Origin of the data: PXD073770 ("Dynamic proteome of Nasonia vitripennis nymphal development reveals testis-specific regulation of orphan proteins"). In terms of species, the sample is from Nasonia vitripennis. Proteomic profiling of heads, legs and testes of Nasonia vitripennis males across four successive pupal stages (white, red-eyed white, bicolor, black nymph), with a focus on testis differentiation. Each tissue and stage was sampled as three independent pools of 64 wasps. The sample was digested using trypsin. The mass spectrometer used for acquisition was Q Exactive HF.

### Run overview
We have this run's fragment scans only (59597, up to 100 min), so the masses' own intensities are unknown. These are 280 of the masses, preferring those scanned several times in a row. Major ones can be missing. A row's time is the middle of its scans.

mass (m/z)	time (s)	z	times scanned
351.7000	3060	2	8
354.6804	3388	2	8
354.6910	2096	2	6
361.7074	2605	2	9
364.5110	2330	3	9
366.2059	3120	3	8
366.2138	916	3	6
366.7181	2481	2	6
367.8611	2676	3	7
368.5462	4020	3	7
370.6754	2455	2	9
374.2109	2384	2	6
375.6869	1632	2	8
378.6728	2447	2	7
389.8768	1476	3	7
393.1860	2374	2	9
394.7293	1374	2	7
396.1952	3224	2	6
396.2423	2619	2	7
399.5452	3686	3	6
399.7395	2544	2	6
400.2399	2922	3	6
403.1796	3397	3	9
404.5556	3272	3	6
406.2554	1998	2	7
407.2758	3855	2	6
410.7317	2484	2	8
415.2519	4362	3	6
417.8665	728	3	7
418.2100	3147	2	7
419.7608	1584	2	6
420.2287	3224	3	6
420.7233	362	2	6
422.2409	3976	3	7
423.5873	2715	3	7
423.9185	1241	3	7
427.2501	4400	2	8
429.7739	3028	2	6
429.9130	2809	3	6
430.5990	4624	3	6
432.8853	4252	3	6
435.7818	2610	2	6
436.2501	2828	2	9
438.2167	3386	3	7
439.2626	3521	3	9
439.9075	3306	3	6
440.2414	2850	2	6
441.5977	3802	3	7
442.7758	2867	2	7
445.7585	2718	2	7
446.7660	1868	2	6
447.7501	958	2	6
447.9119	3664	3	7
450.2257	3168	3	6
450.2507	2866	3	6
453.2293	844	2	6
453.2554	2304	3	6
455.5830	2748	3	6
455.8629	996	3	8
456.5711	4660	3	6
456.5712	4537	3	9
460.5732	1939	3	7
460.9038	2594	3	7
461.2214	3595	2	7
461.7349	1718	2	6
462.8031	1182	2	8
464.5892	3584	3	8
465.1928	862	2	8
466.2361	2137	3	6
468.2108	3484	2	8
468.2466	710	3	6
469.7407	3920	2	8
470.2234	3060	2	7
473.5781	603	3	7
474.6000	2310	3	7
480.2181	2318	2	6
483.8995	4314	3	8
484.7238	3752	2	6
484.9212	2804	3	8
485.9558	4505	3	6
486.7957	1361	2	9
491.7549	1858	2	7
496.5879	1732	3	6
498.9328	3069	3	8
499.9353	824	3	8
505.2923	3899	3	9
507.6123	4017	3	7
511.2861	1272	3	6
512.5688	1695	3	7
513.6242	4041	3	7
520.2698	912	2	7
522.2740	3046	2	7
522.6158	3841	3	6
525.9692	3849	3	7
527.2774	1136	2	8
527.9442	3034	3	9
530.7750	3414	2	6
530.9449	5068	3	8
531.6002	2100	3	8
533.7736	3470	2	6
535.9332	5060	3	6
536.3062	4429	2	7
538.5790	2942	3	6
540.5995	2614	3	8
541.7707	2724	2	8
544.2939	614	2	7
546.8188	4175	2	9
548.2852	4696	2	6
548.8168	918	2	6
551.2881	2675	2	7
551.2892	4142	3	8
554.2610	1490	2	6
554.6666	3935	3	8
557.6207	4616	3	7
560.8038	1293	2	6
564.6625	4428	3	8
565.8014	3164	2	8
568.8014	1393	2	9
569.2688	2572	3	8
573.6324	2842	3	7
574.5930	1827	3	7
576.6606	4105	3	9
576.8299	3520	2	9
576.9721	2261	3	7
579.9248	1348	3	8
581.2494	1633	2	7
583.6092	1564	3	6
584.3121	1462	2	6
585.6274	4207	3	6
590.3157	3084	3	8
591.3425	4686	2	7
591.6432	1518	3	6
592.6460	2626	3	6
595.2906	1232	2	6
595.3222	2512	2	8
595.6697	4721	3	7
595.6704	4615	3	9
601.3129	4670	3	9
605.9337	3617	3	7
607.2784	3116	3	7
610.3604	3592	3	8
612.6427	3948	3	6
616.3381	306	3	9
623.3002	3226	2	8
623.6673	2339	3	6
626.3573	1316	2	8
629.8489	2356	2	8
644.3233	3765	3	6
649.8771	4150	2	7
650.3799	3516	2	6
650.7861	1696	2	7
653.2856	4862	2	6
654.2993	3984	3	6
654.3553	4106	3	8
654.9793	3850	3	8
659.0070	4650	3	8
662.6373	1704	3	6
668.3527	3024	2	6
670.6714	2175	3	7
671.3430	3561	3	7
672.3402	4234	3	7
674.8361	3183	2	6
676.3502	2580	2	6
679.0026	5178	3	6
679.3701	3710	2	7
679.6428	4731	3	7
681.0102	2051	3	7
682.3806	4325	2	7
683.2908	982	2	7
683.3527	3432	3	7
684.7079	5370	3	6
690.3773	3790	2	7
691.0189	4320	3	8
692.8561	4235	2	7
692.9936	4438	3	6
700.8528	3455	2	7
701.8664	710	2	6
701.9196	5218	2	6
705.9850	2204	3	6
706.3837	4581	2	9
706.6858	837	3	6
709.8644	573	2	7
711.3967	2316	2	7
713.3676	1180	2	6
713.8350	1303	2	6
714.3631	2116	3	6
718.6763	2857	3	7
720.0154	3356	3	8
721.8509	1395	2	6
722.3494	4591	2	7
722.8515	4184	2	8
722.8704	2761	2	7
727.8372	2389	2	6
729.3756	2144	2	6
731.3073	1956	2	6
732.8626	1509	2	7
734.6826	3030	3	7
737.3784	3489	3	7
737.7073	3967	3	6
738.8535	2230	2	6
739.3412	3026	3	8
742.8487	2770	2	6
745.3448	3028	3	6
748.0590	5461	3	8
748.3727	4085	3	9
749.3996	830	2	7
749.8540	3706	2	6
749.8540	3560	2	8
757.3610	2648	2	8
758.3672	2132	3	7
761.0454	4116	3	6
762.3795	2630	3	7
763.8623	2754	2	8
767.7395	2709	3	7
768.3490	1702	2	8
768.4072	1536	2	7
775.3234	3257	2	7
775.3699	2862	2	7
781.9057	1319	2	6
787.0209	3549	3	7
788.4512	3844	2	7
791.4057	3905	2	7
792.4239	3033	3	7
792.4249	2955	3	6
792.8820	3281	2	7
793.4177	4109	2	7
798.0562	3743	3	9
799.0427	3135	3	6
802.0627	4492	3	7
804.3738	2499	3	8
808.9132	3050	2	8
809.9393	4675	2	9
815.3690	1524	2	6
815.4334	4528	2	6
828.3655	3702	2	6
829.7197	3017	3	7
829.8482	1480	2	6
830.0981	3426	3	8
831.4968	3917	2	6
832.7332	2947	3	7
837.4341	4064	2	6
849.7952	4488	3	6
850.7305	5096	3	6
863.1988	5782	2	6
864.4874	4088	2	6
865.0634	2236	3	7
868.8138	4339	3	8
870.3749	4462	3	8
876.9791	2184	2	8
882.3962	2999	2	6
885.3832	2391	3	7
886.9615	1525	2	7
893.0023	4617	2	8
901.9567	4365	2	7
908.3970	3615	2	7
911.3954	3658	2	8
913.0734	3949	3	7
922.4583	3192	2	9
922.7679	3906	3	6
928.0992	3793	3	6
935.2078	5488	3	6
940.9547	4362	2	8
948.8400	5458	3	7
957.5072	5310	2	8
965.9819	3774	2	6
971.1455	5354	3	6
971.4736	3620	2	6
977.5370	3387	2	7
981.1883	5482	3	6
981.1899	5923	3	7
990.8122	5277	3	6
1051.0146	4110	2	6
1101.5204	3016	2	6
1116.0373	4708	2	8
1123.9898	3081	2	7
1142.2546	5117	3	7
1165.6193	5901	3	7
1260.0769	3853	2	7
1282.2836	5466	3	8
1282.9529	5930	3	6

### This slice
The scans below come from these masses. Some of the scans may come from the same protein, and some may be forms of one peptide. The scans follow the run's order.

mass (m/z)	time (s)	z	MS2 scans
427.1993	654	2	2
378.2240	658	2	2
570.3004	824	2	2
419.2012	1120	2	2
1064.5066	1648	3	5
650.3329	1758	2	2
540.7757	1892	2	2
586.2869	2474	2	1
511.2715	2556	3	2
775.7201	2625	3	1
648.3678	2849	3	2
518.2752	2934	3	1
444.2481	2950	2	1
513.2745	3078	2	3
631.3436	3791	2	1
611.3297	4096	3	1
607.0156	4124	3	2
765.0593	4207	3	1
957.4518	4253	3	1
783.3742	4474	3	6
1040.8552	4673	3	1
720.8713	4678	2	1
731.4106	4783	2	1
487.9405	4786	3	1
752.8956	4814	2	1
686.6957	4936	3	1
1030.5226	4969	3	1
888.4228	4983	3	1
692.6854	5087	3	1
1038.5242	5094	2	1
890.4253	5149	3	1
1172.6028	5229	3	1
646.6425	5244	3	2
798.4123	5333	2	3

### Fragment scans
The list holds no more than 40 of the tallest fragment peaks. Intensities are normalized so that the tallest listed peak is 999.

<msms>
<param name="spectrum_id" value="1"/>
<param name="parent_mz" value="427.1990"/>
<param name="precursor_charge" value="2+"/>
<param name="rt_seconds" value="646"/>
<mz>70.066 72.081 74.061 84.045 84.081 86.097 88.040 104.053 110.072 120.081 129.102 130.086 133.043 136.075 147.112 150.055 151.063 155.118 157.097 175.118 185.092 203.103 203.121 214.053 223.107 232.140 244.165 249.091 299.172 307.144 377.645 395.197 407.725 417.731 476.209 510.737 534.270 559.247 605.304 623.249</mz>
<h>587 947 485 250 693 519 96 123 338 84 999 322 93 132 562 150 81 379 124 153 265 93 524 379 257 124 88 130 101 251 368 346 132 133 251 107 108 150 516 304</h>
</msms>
Peptide: TM(+15.99)ANIC(+57.02)K (confident)
Source protein: Pyruvate kinase (A0A7M7G204)
Fragment ions:
  74.061 a1
  84.081 immonium K-NH3
  86.097 immonium L/I
  104.053 immonium M
  129.102 y1-H2O
  130.086 y1-NH3
  133.043 immonium C(cam)
  147.112 y1
  185.092 b2-CH4SO
  249.091 b2
  299.172 internal ANI
  307.144 y2
  395.197 precursor-CH4SO++
  534.270 y4
  605.304 y5

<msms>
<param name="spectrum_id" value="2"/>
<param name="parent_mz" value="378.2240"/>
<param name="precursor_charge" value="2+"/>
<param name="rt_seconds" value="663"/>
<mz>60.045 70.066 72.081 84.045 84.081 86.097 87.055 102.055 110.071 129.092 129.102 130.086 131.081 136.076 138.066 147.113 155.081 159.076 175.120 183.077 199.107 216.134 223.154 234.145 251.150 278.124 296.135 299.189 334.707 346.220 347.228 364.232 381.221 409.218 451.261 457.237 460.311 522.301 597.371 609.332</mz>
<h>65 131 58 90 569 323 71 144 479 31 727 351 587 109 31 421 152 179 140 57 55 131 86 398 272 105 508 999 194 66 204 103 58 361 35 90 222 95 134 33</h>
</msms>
Peptide: SAHLISK (confident)
Source protein: Pyruvate kinase (A0A7M7G204)
Fragment ions:
  60.045 a1
  84.081 immonium K-NH3
  86.097 immonium L/I
  110.071 immonium H
  129.102 y1-H2O
  130.086 y1-NH3
  131.081 a2
  147.113 y1
  159.076 b2
  216.134 y2-H2O
  223.154 internal HL-CO
  234.145 y2
  251.150 internal HL
  278.124 b3-H2O
  296.135 b3
  299.189 y5++
  334.707 y6++
  347.228 y3
  364.232 internal HLI
  381.221 a4
  409.218 b4
  460.311 y4
  522.301 b5
  597.371 y5
  609.332 b6

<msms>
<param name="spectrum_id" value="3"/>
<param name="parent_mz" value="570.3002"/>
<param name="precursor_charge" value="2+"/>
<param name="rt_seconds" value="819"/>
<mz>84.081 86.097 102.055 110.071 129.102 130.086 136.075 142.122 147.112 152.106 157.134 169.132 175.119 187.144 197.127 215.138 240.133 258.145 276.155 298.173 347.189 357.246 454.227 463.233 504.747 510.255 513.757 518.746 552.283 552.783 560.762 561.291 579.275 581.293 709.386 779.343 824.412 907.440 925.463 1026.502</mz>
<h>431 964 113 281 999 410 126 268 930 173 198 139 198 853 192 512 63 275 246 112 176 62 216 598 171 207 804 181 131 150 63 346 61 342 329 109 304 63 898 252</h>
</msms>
Peptide: LTTDKAYAEK (confident)
Source protein: Pyruvate kinase (A0A7M7G204)
Fragment ions:
  84.081 immonium K-NH3
  86.097 immonium L/I
  102.055 immonium E
  129.102 y1-H2O
  130.086 y1-NH3
  136.075 immonium Y
  147.112 y1
  187.144 a2
  197.127 b2-H2O
  215.138 b2
  258.145 y2-H2O
  276.155 y2
  298.173 b3-H2O
  347.189 y3
  454.227 y8-H2O++
  463.233 y8++
  504.747 y9-H2O++
  510.255 y4
  513.757 y9++
  561.291 precursor-H2O++
  581.293 y5
  709.386 y6
  824.412 y7
  925.463 y8
  1026.502 y9

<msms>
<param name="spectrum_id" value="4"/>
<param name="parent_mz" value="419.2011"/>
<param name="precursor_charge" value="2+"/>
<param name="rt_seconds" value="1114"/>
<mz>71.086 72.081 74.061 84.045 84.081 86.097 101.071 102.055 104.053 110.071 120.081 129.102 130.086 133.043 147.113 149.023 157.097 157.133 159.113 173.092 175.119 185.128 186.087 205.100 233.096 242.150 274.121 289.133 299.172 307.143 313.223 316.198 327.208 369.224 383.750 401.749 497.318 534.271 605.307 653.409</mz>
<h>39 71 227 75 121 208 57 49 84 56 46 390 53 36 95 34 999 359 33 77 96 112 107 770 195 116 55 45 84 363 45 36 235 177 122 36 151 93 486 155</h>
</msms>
Relative to scan 1, the neutral mass is about 16.00 Da lighter. Shared peaks include scan 1's y1, y2, y4 and y5. Moved by the same mass: that scan's b2 to 233.096.
Peptide: TMANIC(+57.02)K (confident)
Source protein: Pyruvate kinase (A0A7M7G204)
Fragment ions:
  74.061 a1
  84.081 immonium K-NH3
  86.097 immonium L/I
  104.053 immonium M
  129.102 y1-H2O
  130.086 y1-NH3
  133.043 immonium C(cam)
  147.113 y1
  205.100 a2
  233.096 b2
  289.133 y2-H2O
  299.172 internal ANI
  307.143 y2
  534.271 y4
  605.307 y5
Likely interfering peptide: AIGVKPPR [z=2] - y1 175.119, b2 185.128, b3 242.150, y3 369.224, y4 497.318, y6 653.409

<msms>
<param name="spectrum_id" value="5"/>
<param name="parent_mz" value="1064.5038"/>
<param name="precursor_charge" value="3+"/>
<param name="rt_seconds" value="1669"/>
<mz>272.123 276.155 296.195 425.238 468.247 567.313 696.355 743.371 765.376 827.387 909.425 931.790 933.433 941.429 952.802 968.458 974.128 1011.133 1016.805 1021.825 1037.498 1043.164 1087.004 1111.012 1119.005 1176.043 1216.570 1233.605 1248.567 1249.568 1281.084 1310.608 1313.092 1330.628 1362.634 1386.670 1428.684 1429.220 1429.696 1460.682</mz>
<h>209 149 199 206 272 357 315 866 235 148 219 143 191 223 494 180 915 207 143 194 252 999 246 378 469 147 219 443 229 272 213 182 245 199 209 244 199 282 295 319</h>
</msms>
Peptide: no confident match

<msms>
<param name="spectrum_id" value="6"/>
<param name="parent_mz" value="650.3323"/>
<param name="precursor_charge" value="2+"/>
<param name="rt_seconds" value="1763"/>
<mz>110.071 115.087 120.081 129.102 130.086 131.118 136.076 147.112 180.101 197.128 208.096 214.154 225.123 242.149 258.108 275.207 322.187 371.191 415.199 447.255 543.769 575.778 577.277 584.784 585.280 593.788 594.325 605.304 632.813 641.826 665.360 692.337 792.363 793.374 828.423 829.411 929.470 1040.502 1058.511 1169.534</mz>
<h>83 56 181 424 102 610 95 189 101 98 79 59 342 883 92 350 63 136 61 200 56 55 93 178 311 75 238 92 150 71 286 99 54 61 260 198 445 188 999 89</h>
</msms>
Peptide: LQETYAFGDKK (confident)
Source protein: Translationally-controlled tumor protein homolog (100118434, A0A7M7H9E7)
Fragment ions:
  120.081 immonium F
  129.102 y1-H2O
  130.086 y1-NH3
  136.076 immonium Y
  147.112 y1
  214.154 a2
  225.123 b2-NH3
  242.149 b2
  258.108 internal QE
  275.207 y2
  371.191 b3
  447.255 y4
  577.277 b10++
  584.784 y10-H2O++
  585.280 y10-NH3++
  593.788 y10++
  594.325 y5
  665.360 y6
  828.423 y7
  929.470 y8
  1040.502 y9-H2O
  1058.511 y9
  1169.534 y10-NH3

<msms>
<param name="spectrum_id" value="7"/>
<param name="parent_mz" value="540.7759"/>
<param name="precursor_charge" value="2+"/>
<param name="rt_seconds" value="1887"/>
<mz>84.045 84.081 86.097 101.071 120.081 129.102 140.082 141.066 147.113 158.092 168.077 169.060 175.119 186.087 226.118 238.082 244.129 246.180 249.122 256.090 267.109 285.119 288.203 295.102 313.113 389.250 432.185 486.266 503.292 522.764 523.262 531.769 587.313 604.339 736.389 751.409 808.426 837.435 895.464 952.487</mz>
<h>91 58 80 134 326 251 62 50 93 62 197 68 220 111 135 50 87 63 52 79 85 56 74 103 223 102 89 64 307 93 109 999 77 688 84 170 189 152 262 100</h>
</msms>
Peptide: QGSGFTNTLR (confident)
Source protein: Pyruvate kinase (A0A7M7G204)
Fragment ions:
  84.045 immonium Q-NH3
  86.097 immonium L/I
  101.071 a1
  120.081 immonium F
  158.092 a2
  168.077 b2-H2O
  169.060 b2-NH3
  175.119 y1
  186.087 b2
  249.122 internal FT
  256.090 b3-NH3
  288.203 y2
  313.113 b4-NH3
  389.250 y3
  486.266 y4-NH3
  503.292 y4
  531.769 precursor-H2O++
  587.313 y5-NH3
  604.339 y5
  751.409 y6
  808.426 y7
  895.464 y8
  952.487 y9

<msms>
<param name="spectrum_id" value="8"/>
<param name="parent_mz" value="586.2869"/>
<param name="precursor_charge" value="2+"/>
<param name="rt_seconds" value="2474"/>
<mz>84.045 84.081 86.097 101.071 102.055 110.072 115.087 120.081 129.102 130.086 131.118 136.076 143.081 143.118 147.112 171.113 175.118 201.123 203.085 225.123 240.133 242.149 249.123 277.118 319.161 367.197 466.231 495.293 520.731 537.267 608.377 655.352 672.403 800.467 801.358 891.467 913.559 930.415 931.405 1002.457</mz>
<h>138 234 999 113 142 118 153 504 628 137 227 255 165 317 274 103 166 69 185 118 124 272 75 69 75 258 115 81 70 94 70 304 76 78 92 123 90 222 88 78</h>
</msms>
Compared with scan 6, this peptide measures about 128.09 Da lighter. The peaks in common include scan 6's b2 and y1. Moved by the same mass: scan 6's y4 to 319.161 (y3 here), y5 to 466.231 (y4 here), y6 to 537.267 (y5 here), y9 to 930.415 (y8 here).
Peptide: LQETYAFGDK (confident)
Source protein: Translationally-controlled tumor protein homolog (100118434, A0A7M7H9E7)
Fragment ions:
  84.045 immonium E-H2O
  84.081 immonium K-NH3
  86.097 immonium L/I
  101.071 immonium Q
  102.055 immonium E
  120.081 immonium F
  129.102 y1-H2O
  130.086 y1-NH3
  136.076 immonium Y
  147.112 y1
  225.123 b2-NH3
  242.149 b2
  319.161 y3
  466.231 y4
  520.731 y9-H2O++
  537.267 y5
  930.415 y8

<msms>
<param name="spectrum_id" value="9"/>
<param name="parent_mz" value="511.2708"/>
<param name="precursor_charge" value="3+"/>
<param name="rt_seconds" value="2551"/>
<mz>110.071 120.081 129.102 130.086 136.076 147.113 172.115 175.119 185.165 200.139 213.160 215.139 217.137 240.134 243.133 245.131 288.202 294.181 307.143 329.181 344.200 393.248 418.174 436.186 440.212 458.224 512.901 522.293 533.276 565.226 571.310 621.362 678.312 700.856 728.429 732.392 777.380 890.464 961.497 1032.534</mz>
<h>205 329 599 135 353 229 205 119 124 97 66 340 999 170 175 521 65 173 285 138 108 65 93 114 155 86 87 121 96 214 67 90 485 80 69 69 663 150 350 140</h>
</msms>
Peptide: LEEKAPDQVEVFK (confident)
Source protein: Translationally-controlled tumor protein homolog (100118434, A0A7M7H9E7)
Fragment ions:
  120.081 immonium F
  129.102 y1-H2O
  130.086 y1-NH3
  147.113 y1
  215.139 a2
  243.133 b2
  294.181 y2
  329.181 internal EKA
  393.248 y3
  440.212 internal PDQV
  458.224 internal EEKA
  522.293 y4
  571.310 b5
  621.362 y5
  700.856 y12-H2O++
  732.392 y6-NH3
  961.497 y8
  1032.534 y9
Likely interfering peptide: MLVIEEC(+57.02)K [z=2] - b2 245.131, y2 307.143, b3 344.200, y3 436.186, y4 565.226, y5 678.312, y6 777.380, y7 890.464

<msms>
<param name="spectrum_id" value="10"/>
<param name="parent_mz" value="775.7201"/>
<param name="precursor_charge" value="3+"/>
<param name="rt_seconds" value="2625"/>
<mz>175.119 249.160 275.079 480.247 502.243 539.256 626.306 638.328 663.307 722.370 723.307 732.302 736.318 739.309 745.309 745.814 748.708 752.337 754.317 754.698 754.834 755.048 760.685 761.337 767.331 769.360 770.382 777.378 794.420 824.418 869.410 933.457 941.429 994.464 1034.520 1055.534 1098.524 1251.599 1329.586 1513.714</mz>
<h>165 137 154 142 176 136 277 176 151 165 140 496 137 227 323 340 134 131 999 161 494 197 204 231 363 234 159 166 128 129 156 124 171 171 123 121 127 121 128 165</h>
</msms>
Peptide: C(+57.02)NKVGKPVIC(+57.02)ATQM(+15.99)LESM(+15.99)VK (fairly confident)
Source protein: Pyruvate kinase (A0A7M7G204)
Fragment ions:
  275.079 b2
  480.247 y4
  502.243 b4
  722.370 y6
  869.410 y7
  1034.520 y9-CH4SO
  1098.524 y9
  1329.586 y11

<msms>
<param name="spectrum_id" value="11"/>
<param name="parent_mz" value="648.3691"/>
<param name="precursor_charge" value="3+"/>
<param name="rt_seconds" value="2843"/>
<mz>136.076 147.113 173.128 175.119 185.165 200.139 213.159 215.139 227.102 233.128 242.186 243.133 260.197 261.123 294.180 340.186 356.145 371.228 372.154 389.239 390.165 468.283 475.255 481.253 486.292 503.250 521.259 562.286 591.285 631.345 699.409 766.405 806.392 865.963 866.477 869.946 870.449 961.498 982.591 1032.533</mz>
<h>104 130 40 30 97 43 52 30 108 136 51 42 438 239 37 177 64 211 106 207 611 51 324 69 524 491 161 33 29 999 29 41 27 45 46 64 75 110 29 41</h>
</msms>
Compared with scan 9, the neutral mass is about 411.29 Da heavier. Shared peaks include scan 9's y1, y2, y8 and y9. Shifted by that mass: that scan's b5 to 982.591 (b9 here).
Peptide: LVAKLEEKAPDQVEVFK (fairly confident)
Source protein: Translationally-controlled tumor protein homolog (100118434, A0A7M7H9E7)
Fragment ions:
  147.113 y1
  185.165 a2
  213.159 b2
  294.180 y2
  481.253 y8++
  766.405 y13++
  865.963 y15++
  961.498 y8
  982.591 b9
  1032.533 y9

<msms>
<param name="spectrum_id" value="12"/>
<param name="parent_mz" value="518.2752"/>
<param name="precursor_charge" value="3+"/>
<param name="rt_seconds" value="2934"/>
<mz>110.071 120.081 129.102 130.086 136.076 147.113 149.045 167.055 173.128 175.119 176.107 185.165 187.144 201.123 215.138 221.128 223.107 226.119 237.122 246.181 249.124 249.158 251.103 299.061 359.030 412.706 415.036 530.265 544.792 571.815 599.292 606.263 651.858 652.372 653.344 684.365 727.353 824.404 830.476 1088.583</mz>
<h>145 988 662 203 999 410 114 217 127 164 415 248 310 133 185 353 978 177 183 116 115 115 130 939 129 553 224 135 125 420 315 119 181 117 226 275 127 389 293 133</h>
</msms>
Peptide: SYTLYLKDYMKK (fairly confident)
Source protein: Translationally-controlled tumor protein homolog (100118434, A0A7M7H9E7)
Fragment ions:
  129.102 y1-H2O
  130.086 y1-NH3
  136.076 immonium Y
  147.113 y1
  223.107 a2
  251.103 b2
  544.792 y8++
  651.858 y10++
  1088.583 y8

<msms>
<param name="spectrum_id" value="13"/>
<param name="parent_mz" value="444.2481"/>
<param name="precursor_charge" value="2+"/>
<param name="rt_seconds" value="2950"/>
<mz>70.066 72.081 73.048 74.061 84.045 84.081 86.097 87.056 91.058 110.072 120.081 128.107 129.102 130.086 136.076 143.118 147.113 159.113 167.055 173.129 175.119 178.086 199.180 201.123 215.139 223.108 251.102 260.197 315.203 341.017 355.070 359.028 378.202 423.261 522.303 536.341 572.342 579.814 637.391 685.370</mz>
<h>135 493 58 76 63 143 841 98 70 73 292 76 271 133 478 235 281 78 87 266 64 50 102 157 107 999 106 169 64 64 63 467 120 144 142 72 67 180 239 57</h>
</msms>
Compared with scan 12, this peptide measures about 665.32 Da lighter. The peaks in common include that scan's b2 and y1. Shifted by that mass: that scan's y8 to 423.261 (y3 here).
Peptide: SYTLYLK (confident)
Source protein: Translationally-controlled tumor protein homolog (100118434, A0A7M7H9E7)
Fragment ions:
  74.061 immonium T
  84.081 immonium K-NH3
  86.097 immonium L/I
  129.102 y1-H2O
  130.086 y1-NH3
  136.076 immonium Y
  147.113 y1
  215.139 internal TL
  223.108 a2
  251.102 b2
  260.197 y2
  378.202 internal YTL
  423.261 y3
  536.341 y4
  637.391 y5

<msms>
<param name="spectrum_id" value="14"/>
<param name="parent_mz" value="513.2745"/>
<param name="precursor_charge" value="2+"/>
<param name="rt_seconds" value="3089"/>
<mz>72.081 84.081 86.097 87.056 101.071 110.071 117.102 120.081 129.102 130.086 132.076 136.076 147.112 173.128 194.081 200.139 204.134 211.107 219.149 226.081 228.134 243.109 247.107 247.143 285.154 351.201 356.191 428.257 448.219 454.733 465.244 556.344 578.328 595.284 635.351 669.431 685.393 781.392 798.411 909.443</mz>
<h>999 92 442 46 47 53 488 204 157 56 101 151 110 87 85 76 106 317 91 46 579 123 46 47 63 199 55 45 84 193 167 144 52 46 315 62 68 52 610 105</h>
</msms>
Peptide: VQYGLNFGK (confident)
Source protein: Pyruvate kinase (A0A7M7G204)
Fragment ions:
  72.081 immonium V
  84.081 immonium K-NH3
  86.097 immonium L/I
  87.056 immonium N
  101.071 immonium Q
  120.081 immonium F
  129.102 y1-H2O
  130.086 y1-NH3
  136.076 immonium Y
  147.112 y1
  200.139 a2
  204.134 y2
  211.107 b2-NH3
  228.134 b2
  285.154 internal GLN
  351.201 y3
  448.219 b4
  465.244 y4
  578.328 y5
  635.351 y6
  781.392 y7-NH3
  798.411 y7
  909.443 y8-NH3

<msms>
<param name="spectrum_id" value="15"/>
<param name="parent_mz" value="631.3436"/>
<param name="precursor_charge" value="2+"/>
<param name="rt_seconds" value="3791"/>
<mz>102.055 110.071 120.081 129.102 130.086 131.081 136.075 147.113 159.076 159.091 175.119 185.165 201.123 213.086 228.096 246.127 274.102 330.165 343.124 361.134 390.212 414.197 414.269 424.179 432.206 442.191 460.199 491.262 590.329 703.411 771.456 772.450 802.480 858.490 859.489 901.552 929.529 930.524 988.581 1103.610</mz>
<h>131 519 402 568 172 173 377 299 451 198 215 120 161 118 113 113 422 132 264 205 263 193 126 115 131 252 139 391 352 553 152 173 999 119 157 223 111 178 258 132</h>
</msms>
Peptide: TGDSVVIVTGWK (confident)
Source protein: Pyruvate kinase (A0A7M7G204)
Fragment ions:
  129.102 y1-H2O
  130.086 y1-NH3
  131.081 a2
  147.113 y1
  159.076 b2
  159.091 immonium W
  201.123 internal VT
  274.102 b3
  343.124 b4-H2O
  361.134 b4
  390.212 y3
  432.206 a5
  442.191 b5-H2O
  460.199 b5
  491.262 y4
  590.329 y5
  703.411 y6
  802.480 y7
  901.552 y8
  988.581 y9
  1103.610 y10

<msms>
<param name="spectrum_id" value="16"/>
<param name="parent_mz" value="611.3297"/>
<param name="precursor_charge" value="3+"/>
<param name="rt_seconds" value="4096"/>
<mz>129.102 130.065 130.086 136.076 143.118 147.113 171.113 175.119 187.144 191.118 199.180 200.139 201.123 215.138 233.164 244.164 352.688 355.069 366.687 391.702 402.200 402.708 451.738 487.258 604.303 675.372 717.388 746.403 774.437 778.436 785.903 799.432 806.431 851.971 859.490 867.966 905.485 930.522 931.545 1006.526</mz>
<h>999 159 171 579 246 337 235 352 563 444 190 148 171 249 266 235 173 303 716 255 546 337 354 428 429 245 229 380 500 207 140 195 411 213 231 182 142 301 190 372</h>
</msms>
Peptide: PPIDATHAVAIASVEAAAK (fairly confident)
Source protein: Pyruvate kinase (A0A7M7G204)
Fragment ions:
  129.102 y1-H2O
  130.086 y1-NH3
  147.113 y1
  200.139 y2-H2O
  201.123 y2-NH3
  366.687 b7++
  402.200 b8++
  451.738 b9++
  487.258 b10++
  675.372 y7
  746.403 y8
  859.490 y9
  867.966 y18++
  930.522 y10

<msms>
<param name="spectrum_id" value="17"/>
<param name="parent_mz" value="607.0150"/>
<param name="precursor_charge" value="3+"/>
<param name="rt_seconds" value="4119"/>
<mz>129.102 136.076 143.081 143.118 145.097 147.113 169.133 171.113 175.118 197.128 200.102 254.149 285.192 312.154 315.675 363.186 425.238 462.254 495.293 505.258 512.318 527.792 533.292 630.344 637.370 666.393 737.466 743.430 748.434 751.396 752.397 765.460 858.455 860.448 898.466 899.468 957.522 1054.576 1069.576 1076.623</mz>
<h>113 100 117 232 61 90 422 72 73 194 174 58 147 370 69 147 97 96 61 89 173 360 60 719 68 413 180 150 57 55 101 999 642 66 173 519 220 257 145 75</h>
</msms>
Peptide: KGVNLPGVPVDLPAVSEK (confident)
Source protein: Pyruvate kinase (A0A7M7G204)
Fragment ions:
  129.102 y1-H2O
  143.118 internal AV-CO
  147.113 y1
  169.133 internal VP-CO
  171.113 internal AV
  197.128 internal VP
  254.149 internal PGV
  285.192 b3
  312.154 internal PVD
  315.675 y6++
  363.186 y3
  425.238 internal PVDL
  462.254 y4
  495.293 b5-NH3
  512.318 b5
  527.792 y10++
  533.292 y5
  630.344 y6
  666.393 b7
  737.466 a8
  743.430 y7
  748.434 b8-NH3
  765.460 b8
  858.455 y8
  957.522 y9
  1054.576 y10

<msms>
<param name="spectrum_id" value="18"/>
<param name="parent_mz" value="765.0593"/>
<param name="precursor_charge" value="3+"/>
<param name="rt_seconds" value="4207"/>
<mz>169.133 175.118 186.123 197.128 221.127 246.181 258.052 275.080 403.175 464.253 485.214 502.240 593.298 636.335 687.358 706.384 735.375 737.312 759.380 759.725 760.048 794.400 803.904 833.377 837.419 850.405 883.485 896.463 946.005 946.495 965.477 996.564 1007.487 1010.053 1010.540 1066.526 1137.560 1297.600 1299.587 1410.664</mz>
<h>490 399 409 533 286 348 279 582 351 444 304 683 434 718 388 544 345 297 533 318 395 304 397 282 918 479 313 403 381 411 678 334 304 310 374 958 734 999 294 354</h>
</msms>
Relative to scan 10, this peptide measures about 31.98 Da lighter. The peaks in common include that scan's b2 and b4. Moved by the same mass: that scan's y7 to 837.419, y9 to 1066.526, y11 to 1297.600.
Peptide: C(+57.02)NKVGKPVIC(+57.02)ATQMLESMVK (confident)
Source protein: Pyruvate kinase (A0A7M7G204)
Fragment ions:
  169.133 internal PV-CO
  186.123 internal GK
  197.128 internal PV
  246.181 y2
  258.052 b2-NH3
  275.080 b2
  403.175 b3
  464.253 y4
  485.214 b4-NH3
  502.240 b4
  593.298 y5
  687.358 b6
  706.384 y6
  759.380 precursor-NH3+++
  794.400 b14++
  803.904 y14++
  837.419 y7
  883.485 b8
  896.463 y16++
  946.005 y17++
  965.477 y8
  996.564 b9
  1010.053 y18++
  1066.526 y9
  1137.560 y10
  1297.600 y11
  1410.664 y12

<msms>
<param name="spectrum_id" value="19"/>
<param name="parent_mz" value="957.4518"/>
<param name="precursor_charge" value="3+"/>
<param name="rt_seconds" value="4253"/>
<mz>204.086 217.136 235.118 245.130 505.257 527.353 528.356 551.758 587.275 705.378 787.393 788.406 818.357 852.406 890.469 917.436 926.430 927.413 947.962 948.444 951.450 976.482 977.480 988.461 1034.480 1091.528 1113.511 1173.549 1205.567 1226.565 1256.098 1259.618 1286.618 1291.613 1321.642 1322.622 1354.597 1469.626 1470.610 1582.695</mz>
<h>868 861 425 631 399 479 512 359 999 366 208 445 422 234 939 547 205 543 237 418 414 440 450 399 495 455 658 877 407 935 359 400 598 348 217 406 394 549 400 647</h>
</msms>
Peptide: ATRAESSDVANAILDGADC(+57.02)VM(+15.99)LSGETAK selected as M+2 (fairly confident)
Source protein: Pyruvate kinase (A0A7M7G204)
Fragment ions:
  505.257 y5
  551.758 b11++
  587.275 b12++
  705.378 y7
  788.406 y8-CH4SO
  818.357 b8
  852.406 y8
  917.436 b9
  988.461 b10
  1173.549 b12
  1226.565 y24-NH3++
  1286.618 b13
  1354.597 y13
  1469.626 y14
  1582.695 y15

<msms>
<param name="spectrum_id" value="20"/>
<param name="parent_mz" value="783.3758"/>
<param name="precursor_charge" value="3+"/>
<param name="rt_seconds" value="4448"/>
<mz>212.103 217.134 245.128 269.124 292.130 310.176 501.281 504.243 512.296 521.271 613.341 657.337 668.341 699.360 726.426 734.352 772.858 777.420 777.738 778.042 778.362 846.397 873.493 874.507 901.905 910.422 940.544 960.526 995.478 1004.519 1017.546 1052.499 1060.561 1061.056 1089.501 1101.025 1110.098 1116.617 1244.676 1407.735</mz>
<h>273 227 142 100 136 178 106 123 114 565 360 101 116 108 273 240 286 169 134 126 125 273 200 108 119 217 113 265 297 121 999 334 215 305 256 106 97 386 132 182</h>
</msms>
Peptide: FPNGLQFPSRNGNSYFPNYK selected as M+1 (fairly confident)
Source protein: Uncharacterized protein (100118565, A0A7M6UW47)
Fragment ions:
  217.134 a2
  245.128 b2
  269.124 internal PNG
  310.176 y2
  504.243 y4-NH3
  521.271 y4
  657.337 b6
  668.341 y5
  1089.501 y9
  1101.025 b19++
Likely interfering peptide: KVLDNEKIYQVGSFITSHLR [z=3] - y4 512.296, y5 613.341, y6 726.426, y7 873.493, b8 940.544, y8 960.526, y9 1017.546, y10 1116.617, y11 1244.676, y12 1407.735

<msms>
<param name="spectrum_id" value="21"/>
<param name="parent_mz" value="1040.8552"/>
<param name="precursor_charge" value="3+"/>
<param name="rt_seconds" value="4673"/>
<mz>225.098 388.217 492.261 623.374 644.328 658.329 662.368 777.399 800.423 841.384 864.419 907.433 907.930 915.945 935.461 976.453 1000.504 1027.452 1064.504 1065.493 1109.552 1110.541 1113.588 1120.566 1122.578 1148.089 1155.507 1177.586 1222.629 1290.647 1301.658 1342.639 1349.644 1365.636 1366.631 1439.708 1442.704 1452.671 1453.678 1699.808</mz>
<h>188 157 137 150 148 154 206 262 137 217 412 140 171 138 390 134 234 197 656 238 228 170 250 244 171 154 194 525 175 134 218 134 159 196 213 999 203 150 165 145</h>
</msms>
Peptide: IISKIENQQGM(+15.99)TNLDEIIEASDGIM(+15.99)VAR (fairly confident)
Source protein: Pyruvate kinase (A0A7M7G204)
Fragment ions:
  492.261 y4
  662.368 y6
  777.399 y7
  800.423 y8-CH4SO
  864.419 y8
  907.433 b16-NH3++
  907.930 b16-NH3++ M+1
  915.945 b16++
  935.461 y9
  1000.504 y10-CH4SO
  1064.504 y10
  1113.588 y11-CH4SO
  1120.566 b20-NH3++
  1177.586 y11
  1290.647 y12

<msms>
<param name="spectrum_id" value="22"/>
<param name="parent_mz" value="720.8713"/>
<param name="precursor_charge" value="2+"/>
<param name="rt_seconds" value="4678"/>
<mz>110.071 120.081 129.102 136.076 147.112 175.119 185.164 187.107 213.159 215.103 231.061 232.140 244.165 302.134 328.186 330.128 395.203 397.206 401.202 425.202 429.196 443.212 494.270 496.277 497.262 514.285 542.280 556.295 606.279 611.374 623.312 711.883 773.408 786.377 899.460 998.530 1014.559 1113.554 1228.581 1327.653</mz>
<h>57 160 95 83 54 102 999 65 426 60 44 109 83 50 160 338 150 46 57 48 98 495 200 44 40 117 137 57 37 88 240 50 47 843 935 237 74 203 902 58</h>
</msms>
Peptide: LVDDVIYEVYGR (confident)
Source protein: Translationally-controlled tumor protein homolog (100118434, A0A7M7H9E7)
Fragment ions:
  136.076 immonium Y
  175.119 y1
  185.164 a2
  187.107 internal VD-CO
  213.159 b2
  215.103 internal VD
  231.061 internal DD
  232.140 y2
  328.186 b3
  330.128 internal VDD
  395.203 y3
  425.202 b4-H2O
  429.196 internal VDDV
  443.212 b4
  494.270 y4
  514.285 a5
  542.280 b5
  623.312 y5
  786.377 y6
  899.460 y7
  998.530 y8
  1113.554 y9
  1228.581 y10
  1327.653 y11

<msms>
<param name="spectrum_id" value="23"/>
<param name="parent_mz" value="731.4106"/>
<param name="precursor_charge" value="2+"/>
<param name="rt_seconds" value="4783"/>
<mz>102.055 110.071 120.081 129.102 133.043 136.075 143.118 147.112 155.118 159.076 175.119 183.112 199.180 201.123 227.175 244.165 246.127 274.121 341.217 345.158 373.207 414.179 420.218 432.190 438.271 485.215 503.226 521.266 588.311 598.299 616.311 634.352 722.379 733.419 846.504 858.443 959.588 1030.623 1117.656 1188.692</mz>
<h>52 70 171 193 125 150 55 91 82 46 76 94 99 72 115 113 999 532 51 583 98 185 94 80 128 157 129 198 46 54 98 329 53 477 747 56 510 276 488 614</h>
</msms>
Peptide: C(+57.02)LASAIIVITTSGR (confident)
Source protein: Pyruvate kinase (A0A7M7G204)
Fragment ions:
  133.043 a1
  159.076 internal AS
  175.119 y1
  199.180 internal II-CO
  227.175 internal II
  246.127 a2
  274.121 b2
  345.158 b3
  414.179 b4-H2O
  420.218 y4
  432.190 b4
  485.215 b5-H2O
  503.226 b5
  521.266 y5
  598.299 b6-H2O
  616.311 b6
  634.352 y6
  733.419 y7
  846.504 y8
  959.588 y9
  1030.623 y10
  1117.656 y11
  1188.692 y12

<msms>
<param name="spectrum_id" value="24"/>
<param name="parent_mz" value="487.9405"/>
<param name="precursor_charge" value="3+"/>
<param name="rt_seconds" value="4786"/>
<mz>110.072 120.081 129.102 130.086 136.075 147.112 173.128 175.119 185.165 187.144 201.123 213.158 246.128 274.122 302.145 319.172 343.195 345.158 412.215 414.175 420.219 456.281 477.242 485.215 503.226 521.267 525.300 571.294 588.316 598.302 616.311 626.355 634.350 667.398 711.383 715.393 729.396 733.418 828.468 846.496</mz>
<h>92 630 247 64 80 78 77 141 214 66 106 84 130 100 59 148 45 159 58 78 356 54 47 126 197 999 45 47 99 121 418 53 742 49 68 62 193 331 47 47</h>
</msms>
Same neutral mass as scan 23, at another charge and at about the same time. The peaks in common include that scan's b5, b6, y1, y4, y5, y6, y7 and y8.
Peptide: C(+57.02)LASAIIVITTSGR (confident)
Source protein: Pyruvate kinase (A0A7M7G204)
Fragment ions:
  175.119 y1
  185.165 internal IV-CO
  213.158 internal IV
  246.128 a2
  274.122 b2
  302.145 y3-NH3
  319.172 y3
  343.195 internal LASA
  345.158 b3
  420.219 y4
  485.215 b5-H2O
  503.226 b5
  521.267 y5
  588.316 a6
  598.302 b6-H2O
  616.311 b6
  634.350 y6
  711.383 b7-H2O
  729.396 b7
  733.418 y7
  828.468 b8
  846.496 y8

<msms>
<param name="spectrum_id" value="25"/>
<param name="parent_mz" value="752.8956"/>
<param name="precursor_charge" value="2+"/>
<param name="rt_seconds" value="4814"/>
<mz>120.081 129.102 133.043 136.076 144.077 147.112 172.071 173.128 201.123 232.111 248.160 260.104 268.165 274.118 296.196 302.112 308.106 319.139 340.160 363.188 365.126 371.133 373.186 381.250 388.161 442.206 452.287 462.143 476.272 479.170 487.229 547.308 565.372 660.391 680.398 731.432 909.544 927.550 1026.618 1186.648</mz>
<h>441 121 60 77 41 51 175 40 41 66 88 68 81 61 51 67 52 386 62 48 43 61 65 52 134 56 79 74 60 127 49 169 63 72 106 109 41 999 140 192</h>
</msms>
Peptide: NGFC(+57.02)VPVAIALDTK (confident)
Source protein: Pyruvate kinase (A0A7M7G204)
Fragment ions:
  120.081 immonium F
  129.102 y1-H2O
  133.043 immonium C(cam)
  144.077 a2
  147.112 y1
  172.071 b2
  232.111 internal C(+57.02)V-CO
  248.160 y2
  260.104 internal C(+57.02)V
  268.165 internal PVA
  296.196 internal VPV
  302.112 b3-NH3
  308.106 internal FC(+57.02)
  319.139 b3
  363.188 y3
  365.126 internal GFC(+57.02)
  381.250 internal PVAI
  452.287 internal PVAIA
  462.143 b4-NH3
  476.272 y4
  479.170 b4
  547.308 y5
  565.372 internal PVAIAL
  660.391 y6
  731.432 y7
  909.544 y9-H2O
  927.550 y9
  1026.618 y10
  1186.648 y11

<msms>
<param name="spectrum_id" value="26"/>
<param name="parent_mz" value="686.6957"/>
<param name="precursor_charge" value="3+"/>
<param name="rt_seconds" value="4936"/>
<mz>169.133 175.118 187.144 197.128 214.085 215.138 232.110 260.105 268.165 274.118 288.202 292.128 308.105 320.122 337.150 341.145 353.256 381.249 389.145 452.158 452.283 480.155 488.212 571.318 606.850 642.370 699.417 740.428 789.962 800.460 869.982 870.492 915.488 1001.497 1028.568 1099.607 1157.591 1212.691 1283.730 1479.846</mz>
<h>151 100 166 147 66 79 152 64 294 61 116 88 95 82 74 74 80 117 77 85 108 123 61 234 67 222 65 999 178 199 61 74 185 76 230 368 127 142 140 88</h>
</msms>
Peptide: N(+0.98)GFC(+57.02)VPVAIALDTKGPEIR (fairly confident)
Source protein: Pyruvate kinase (A0A7M7G204)
Fragment ions:
  169.133 internal VP-CO
  175.118 y1
  197.128 internal VP
  232.110 internal C(+57.02)V-CO
  260.105 internal C(+57.02)V
  268.165 internal PVA
  288.202 y2
  292.128 a3
  308.105 internal FC(+57.02)
  320.122 b3
  381.249 internal PVAI
  452.158 a4
  452.283 internal PVAIA
  480.155 b4
  571.318 y5
  606.850 y11++
  642.370 y12++
  699.417 y6
  740.428 y14++
  789.962 y15++
  800.460 y7
  869.982 y16++
  870.492 y16++ M+1
  915.488 y8
  1028.568 y9
  1099.607 y10
  1212.691 y11
  1283.730 y12
  1479.846 y14

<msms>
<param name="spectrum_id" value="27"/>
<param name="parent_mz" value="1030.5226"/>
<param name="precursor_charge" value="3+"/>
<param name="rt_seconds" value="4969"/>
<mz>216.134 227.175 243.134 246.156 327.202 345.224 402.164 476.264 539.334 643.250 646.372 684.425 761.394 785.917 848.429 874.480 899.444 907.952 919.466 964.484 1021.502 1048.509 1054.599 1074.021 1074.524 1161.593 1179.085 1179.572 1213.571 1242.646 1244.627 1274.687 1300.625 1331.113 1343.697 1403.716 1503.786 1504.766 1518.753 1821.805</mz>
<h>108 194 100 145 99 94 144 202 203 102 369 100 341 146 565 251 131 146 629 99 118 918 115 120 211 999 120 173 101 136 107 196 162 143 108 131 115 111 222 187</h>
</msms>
Peptide: IISKIENQQGMTNLDEIIEASDGIMVAR selected as M+1 (confident)
Source protein: Pyruvate kinase (A0A7M7G204)
Fragment ions:
  216.134 internal SK
  227.175 b2
  243.134 internal IE
  246.156 y2
  345.224 y3
  476.264 y4
  646.372 y6
  684.425 b6
  761.394 y7
  785.917 b14++
  848.429 y8
  899.444 b16-NH3++
  907.952 b16++
  919.466 y9
  964.484 b17++
  1048.509 y10
  1054.599 b9
  1161.593 y11
  1242.646 b11
  1274.687 y12
  1343.697 b12
  1403.716 y13
  1518.753 y14

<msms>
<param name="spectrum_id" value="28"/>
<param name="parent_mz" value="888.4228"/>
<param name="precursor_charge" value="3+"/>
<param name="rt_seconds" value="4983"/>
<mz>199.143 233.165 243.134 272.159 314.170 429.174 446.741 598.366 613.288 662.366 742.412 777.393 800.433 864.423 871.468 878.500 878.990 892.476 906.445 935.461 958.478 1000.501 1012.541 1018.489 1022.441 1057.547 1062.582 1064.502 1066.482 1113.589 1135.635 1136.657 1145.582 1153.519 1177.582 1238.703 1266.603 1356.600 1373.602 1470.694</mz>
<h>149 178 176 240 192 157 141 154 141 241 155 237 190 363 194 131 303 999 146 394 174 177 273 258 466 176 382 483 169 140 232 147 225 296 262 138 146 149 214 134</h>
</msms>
Relative to scan 21, this peptide measures about 457.30 Da lighter. The peaks in common include that scan's y6, y7, y8, y9, y10 and y11.
Peptide: IENQQGMTNLDEIIEASDGIM(+15.99)VAR (fairly confident)
Source protein: Pyruvate kinase (A0A7M7G204)
Fragment ions:
  243.134 b2
  314.170 internal IEA
  598.366 y6-CH4SO
  613.288 b5
  662.366 y6
  777.393 y7
  864.423 y8
  871.468 y9-CH4SO
  935.461 y9
  1000.501 y10-CH4SO
  1064.502 y10
  1113.589 y11-CH4SO
  1177.582 y11
  1373.602 b12

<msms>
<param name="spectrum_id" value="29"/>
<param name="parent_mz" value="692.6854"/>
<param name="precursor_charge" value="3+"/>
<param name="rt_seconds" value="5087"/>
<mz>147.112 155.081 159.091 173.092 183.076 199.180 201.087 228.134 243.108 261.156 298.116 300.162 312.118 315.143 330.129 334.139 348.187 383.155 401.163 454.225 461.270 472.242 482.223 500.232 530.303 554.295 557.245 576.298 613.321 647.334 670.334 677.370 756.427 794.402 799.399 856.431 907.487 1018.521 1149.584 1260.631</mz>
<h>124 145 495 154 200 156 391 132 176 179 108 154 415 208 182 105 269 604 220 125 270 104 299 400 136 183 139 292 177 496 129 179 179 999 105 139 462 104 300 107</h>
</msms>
Peptide: EAEAVIWQNQLFADLSNK (confident)
Source protein: Pyruvate kinase (A0A7M7G204)
Fragment ions:
  147.112 y1
  159.091 immonium W
  173.092 a2
  183.076 b2-H2O
  201.087 b2
  243.108 internal QN
  261.156 y2
  312.118 b3-H2O
  315.143 internal WQ
  330.129 b3
  334.139 internal FAD
  348.187 y3
  383.155 b4-H2O
  401.163 b4
  461.270 y4
  472.242 a5
  482.223 b5-H2O
  500.232 b5
  557.245 internal WQNQ
  576.298 y5
  613.321 b6
  647.334 y6
  794.402 y7
  799.399 b7
  907.487 y8
  1018.521 y9-NH3
  1149.584 y10

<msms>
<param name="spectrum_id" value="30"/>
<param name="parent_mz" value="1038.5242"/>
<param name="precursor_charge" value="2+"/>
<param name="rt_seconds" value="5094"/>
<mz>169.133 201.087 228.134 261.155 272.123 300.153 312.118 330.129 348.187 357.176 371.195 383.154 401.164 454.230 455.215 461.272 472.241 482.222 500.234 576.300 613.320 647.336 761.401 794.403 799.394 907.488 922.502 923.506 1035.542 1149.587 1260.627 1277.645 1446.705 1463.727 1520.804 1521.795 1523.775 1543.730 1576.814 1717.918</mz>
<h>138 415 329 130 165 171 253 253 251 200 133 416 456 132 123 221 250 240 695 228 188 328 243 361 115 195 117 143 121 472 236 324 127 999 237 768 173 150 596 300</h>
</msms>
The same neutral mass as scan 29, at another charge and at about the same time. Recurring here: that scan's y2, y3, y4, y5, y6, y7, y8 and y10.
Peptide: EAEAVIWQNQLFADLSNK (confident)
Source protein: Pyruvate kinase (A0A7M7G204)
Fragment ions:
  201.087 b2
  261.155 y2
  272.123 internal AEA
  300.153 internal EAV
  312.118 b3-H2O
  330.129 b3
  348.187 y3
  371.195 internal AEAV
  383.154 b4-H2O
  401.164 b4
  461.272 y4
  472.241 a5
  482.222 b5-H2O
  500.234 b5
  576.300 y5
  613.320 b6
  647.336 y6
  794.403 y7
  799.394 b7
  907.488 y8
  1035.542 y9
  1149.587 y10
  1260.627 y11-NH3
  1277.645 y11
  1446.705 y12-NH3
  1463.727 y12
  1576.814 y13

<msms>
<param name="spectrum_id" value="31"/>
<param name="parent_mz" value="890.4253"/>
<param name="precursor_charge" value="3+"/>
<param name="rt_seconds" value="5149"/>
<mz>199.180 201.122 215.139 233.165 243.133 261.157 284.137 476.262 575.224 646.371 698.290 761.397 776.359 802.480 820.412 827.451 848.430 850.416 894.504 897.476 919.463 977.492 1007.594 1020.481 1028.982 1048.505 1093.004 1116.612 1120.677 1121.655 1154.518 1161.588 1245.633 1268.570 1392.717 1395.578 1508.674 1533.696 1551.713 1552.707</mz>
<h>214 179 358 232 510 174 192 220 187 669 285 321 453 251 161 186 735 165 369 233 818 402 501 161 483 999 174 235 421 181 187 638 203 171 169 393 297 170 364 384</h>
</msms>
Peptide: IENQQGMTNLDEIIEASDGIMVAR with a sodium ion in place of a proton (+21.982 Da); the site is not settled (tentative)
Source protein: Pyruvate kinase (A0A7M7G204), if the peptide is right
Fragment ions:
  215.139 a2
  243.133 b2
  476.262 y4
  646.371 y6
  761.397 y7
  848.430 y8
  919.463 y9
  1020.481 y19-NH3++
  1028.982 y19++
  1048.505 y10
  1093.004 y20++
  1161.588 y11
  1395.578 b12
  1508.674 b13

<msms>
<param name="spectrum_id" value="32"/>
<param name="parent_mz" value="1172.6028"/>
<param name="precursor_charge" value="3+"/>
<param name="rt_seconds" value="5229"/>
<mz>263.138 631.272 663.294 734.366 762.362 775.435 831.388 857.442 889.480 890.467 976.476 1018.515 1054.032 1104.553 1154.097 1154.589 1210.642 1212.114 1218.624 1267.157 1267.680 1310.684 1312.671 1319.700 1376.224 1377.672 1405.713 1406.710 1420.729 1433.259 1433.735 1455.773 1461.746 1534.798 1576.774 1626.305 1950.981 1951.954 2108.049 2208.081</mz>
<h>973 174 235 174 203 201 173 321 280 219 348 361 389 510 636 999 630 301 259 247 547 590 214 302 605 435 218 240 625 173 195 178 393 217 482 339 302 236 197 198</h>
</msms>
Peptide: VYVDDGLMSLIVTGVSDNTITTTVENGGTLGSRK selected as M+3 (fairly confident)
Source protein: Pyruvate kinase (A0A7M7G204)
Fragment ions:
  263.138 b2
  631.272 b6-H2O
  734.366 a7
  762.362 b7
  775.435 y8
  889.480 y9
  1018.515 y10
  1054.032 y21++
  1104.553 y22++
  1154.097 y23++
  1154.589 y23++ M+1
  1210.642 y24++
  1218.624 y12
  1267.157 y25++
  1310.684 y26++
  1319.700 y13
  1376.224 y27++
  1406.710 b13
  1420.729 y14
  1950.981 y19
  2208.081 y22

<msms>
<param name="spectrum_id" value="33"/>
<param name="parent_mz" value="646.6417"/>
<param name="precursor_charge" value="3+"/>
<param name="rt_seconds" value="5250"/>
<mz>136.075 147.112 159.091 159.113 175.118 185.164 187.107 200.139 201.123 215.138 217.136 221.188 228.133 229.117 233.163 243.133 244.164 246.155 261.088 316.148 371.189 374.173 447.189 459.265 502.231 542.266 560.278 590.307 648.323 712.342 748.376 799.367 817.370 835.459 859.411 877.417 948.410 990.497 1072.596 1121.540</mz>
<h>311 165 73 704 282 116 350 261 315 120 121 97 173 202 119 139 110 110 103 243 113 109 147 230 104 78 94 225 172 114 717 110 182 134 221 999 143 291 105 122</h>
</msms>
Peptide: SVEMLEQMIETGMNVAR (confident)
Source protein: Pyruvate kinase (A0A7M7G204)
Fragment ions:
  159.113 a2
  175.118 y1
  187.107 b2
  201.123 internal VE-CO
  215.138 internal LE-CO
  229.117 internal VE
  243.133 internal LE
  246.155 y2
  261.088 internal EM
  316.148 b3
  371.189 internal LEQ
  374.173 internal EML
  447.189 b4
  459.265 y4
  502.231 internal MLEQ
  542.266 b5-H2O
  560.278 b5
  590.307 y5
  748.376 y7
  799.367 b7-H2O
  817.370 b7
  859.411 y8-H2O
  877.417 y8
  948.410 b8
  990.497 y9
  1121.540 y10

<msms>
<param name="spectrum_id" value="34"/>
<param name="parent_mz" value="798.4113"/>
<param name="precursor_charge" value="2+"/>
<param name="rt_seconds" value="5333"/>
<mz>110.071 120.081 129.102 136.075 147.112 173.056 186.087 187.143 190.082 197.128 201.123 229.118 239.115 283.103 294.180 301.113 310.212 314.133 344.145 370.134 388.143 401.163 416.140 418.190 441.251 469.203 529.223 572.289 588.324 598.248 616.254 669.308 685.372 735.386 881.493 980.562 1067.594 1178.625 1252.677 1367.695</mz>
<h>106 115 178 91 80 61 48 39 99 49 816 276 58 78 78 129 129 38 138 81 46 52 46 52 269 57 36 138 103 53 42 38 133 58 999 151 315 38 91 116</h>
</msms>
Peptide: DIDGQSVPVLMFFK (confident)
Source protein: Translationally-controlled tumor protein homolog (100118434, A0A7M7H9E7)
Fragment ions:
  120.081 immonium F
  129.102 y1-H2O
  147.112 y1
  173.056 internal DG
  186.087 internal GQ
  197.128 internal VP
  201.123 a2
  229.118 b2
  294.180 y2
  301.113 internal DGQ
  310.212 internal PVL
  344.145 b3
  388.143 internal DGQS
  401.163 b4
  441.251 y3
  529.223 b5
  572.289 y4
  588.324 internal PVLMF
  598.248 b6-H2O
  616.254 b6
  685.372 y5
  735.386 internal PVLMFF
  881.493 y7
  980.562 y8
  1067.594 y9
  1178.625 y10-NH3
  1252.677 y11
  1367.695 y12

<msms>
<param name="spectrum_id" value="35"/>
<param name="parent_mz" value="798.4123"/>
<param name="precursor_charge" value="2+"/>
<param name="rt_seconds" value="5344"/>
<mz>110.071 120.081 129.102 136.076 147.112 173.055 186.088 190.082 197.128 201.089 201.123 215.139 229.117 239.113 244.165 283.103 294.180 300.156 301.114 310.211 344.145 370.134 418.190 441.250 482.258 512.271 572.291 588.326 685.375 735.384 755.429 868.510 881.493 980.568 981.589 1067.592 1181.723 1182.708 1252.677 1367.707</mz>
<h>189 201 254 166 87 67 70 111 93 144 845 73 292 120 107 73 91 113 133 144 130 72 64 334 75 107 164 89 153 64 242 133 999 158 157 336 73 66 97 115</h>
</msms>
The same precursor as scan 34 and at about the same time. Recurring here: scan 34's y3, y4, y5, y7, y8, y9, y11 and y12.
Peptide: DIDGQSVPVLMFFK (confident)
Source protein: Translationally-controlled tumor protein homolog (100118434, A0A7M7H9E7)
Fragment ions:
  120.081 immonium F
  129.102 y1-H2O
  147.112 y1
  173.055 internal DG
  186.088 internal GQ
  197.128 internal VP
  201.123 a2
  229.117 b2
  294.180 y2
  301.114 internal DGQ
  310.211 internal PVL
  344.145 b3
  441.250 y3
  572.291 y4
  588.326 internal PVLMF
  685.375 y5
  881.493 y7
  980.568 y8
  1067.592 y9
  1252.677 y11
  1367.707 y12

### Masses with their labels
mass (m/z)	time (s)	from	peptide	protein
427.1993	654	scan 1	TM(+15.99)ANIC(+57.02)K	Pyruvate kinase (A0A7M7G204)
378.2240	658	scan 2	SAHLISK	Pyruvate kinase (A0A7M7G204)
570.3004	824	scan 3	LTTDKAYAEK	Pyruvate kinase (A0A7M7G204)
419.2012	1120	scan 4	TMANIC(+57.02)K	Pyruvate kinase (A0A7M7G204)
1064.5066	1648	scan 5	not assigned	-
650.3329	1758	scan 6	LQETYAFGDKK	Translationally-controlled tumor protein homolog (A0A7M7H9E7)
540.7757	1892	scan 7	QGSGFTNTLR	Pyruvate kinase (A0A7M7G204)
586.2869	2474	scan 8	LQETYAFGDK	Translationally-controlled tumor protein homolog (A0A7M7H9E7)
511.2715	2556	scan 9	LEEKAPDQVEVFK	Translationally-controlled tumor protein homolog (A0A7M7H9E7)
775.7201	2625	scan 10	C(+57.02)NKVGKPVIC(+57.02)ATQM(+15.99)LESM(+15.99)VK	Pyruvate kinase (A0A7M7G204)
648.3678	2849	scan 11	LVAKLEEKAPDQVEVFK	Translationally-controlled tumor protein homolog (A0A7M7H9E7)
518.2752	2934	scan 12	SYTLYLKDYMKK	Translationally-controlled tumor protein homolog (A0A7M7H9E7)
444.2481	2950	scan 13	SYTLYLK	Translationally-controlled tumor protein homolog (A0A7M7H9E7)
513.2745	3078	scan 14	VQYGLNFGK	Pyruvate kinase (A0A7M7G204)
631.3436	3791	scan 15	TGDSVVIVTGWK	Pyruvate kinase (A0A7M7G204)
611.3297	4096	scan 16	PPIDATHAVAIASVEAAAK	Pyruvate kinase (A0A7M7G204)
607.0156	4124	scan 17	KGVNLPGVPVDLPAVSEK	Pyruvate kinase (A0A7M7G204)
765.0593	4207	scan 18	C(+57.02)NKVGKPVIC(+57.02)ATQMLESMVK	Pyruvate kinase (A0A7M7G204)
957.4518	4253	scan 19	ATRAESSDVANAILDGADC(+57.02)VM(+15.99)LSGETAK selected as M+2	Pyruvate kinase (A0A7M7G204)
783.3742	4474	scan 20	FPNGLQFPSRNGNSYFPNYK selected as M+1	Uncharacterized protein (A0A7M6UW47)
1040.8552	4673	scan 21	IISKIENQQGM(+15.99)TNLDEIIEASDGIM(+15.99)VAR	Pyruvate kinase (A0A7M7G204)
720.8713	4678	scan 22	LVDDVIYEVYGR	Translationally-controlled tumor protein homolog (A0A7M7H9E7)
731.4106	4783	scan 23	C(+57.02)LASAIIVITTSGR	Pyruvate kinase (A0A7M7G204)
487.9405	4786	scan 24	C(+57.02)LASAIIVITTSGR	Pyruvate kinase (A0A7M7G204)
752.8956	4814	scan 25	NGFC(+57.02)VPVAIALDTK	Pyruvate kinase (A0A7M7G204)
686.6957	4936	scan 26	N(+0.98)GFC(+57.02)VPVAIALDTKGPEIR	Pyruvate kinase (A0A7M7G204)
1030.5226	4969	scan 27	IISKIENQQGMTNLDEIIEASDGIMVAR selected as M+1	Pyruvate kinase (A0A7M7G204)
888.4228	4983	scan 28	IENQQGMTNLDEIIEASDGIM(+15.99)VAR	Pyruvate kinase (A0A7M7G204)
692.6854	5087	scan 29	EAEAVIWQNQLFADLSNK	Pyruvate kinase (A0A7M7G204)
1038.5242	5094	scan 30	EAEAVIWQNQLFADLSNK	Pyruvate kinase (A0A7M7G204)
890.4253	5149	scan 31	IENQQGMTNLDEIIEASDGIMVAR + a sodium ion in place of a proton (+21.982 Da) (site open) (only a guess)	Pyruvate kinase (A0A7M7G204), if the peptide is right
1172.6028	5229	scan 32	VYVDDGLMSLIVTGVSDNTITTTVENGGTLGSRK selected as M+3	Pyruvate kinase (A0A7M7G204)
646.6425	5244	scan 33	SVEMLEQMIETGMNVAR	Pyruvate kinase (A0A7M7G204)
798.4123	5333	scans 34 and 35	DIDGQSVPVLMFFK	Translationally-controlled tumor protein homolog (A0A7M7H9E7)

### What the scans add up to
- Scans 1, 2, 3, 4, 7, 10, 14, 15, 16, 17, 18, 19, 21, 23, 24, 25, 26, 27, 28, 29, 30, 32 and 33: 18 peptides of Pyruvate kinase (A0A7M7G204). These scans cover residues 105-121, 150-168, 190-199, 222-272, 315-342, 365-384, 388-415, 425-449, 452-491, 538-546 and 553-574 of its 579 residues. Scan 31 may belong here too.
- Scans 6, 8, 9, 11, 12, 13, 22, 34 and 35: 8 peptides of Translationally-controlled tumor protein homolog (100118434, A0A7M7H9E7). These scans cover residues 22-33, 74-113 and 151-164 of its 172 residues.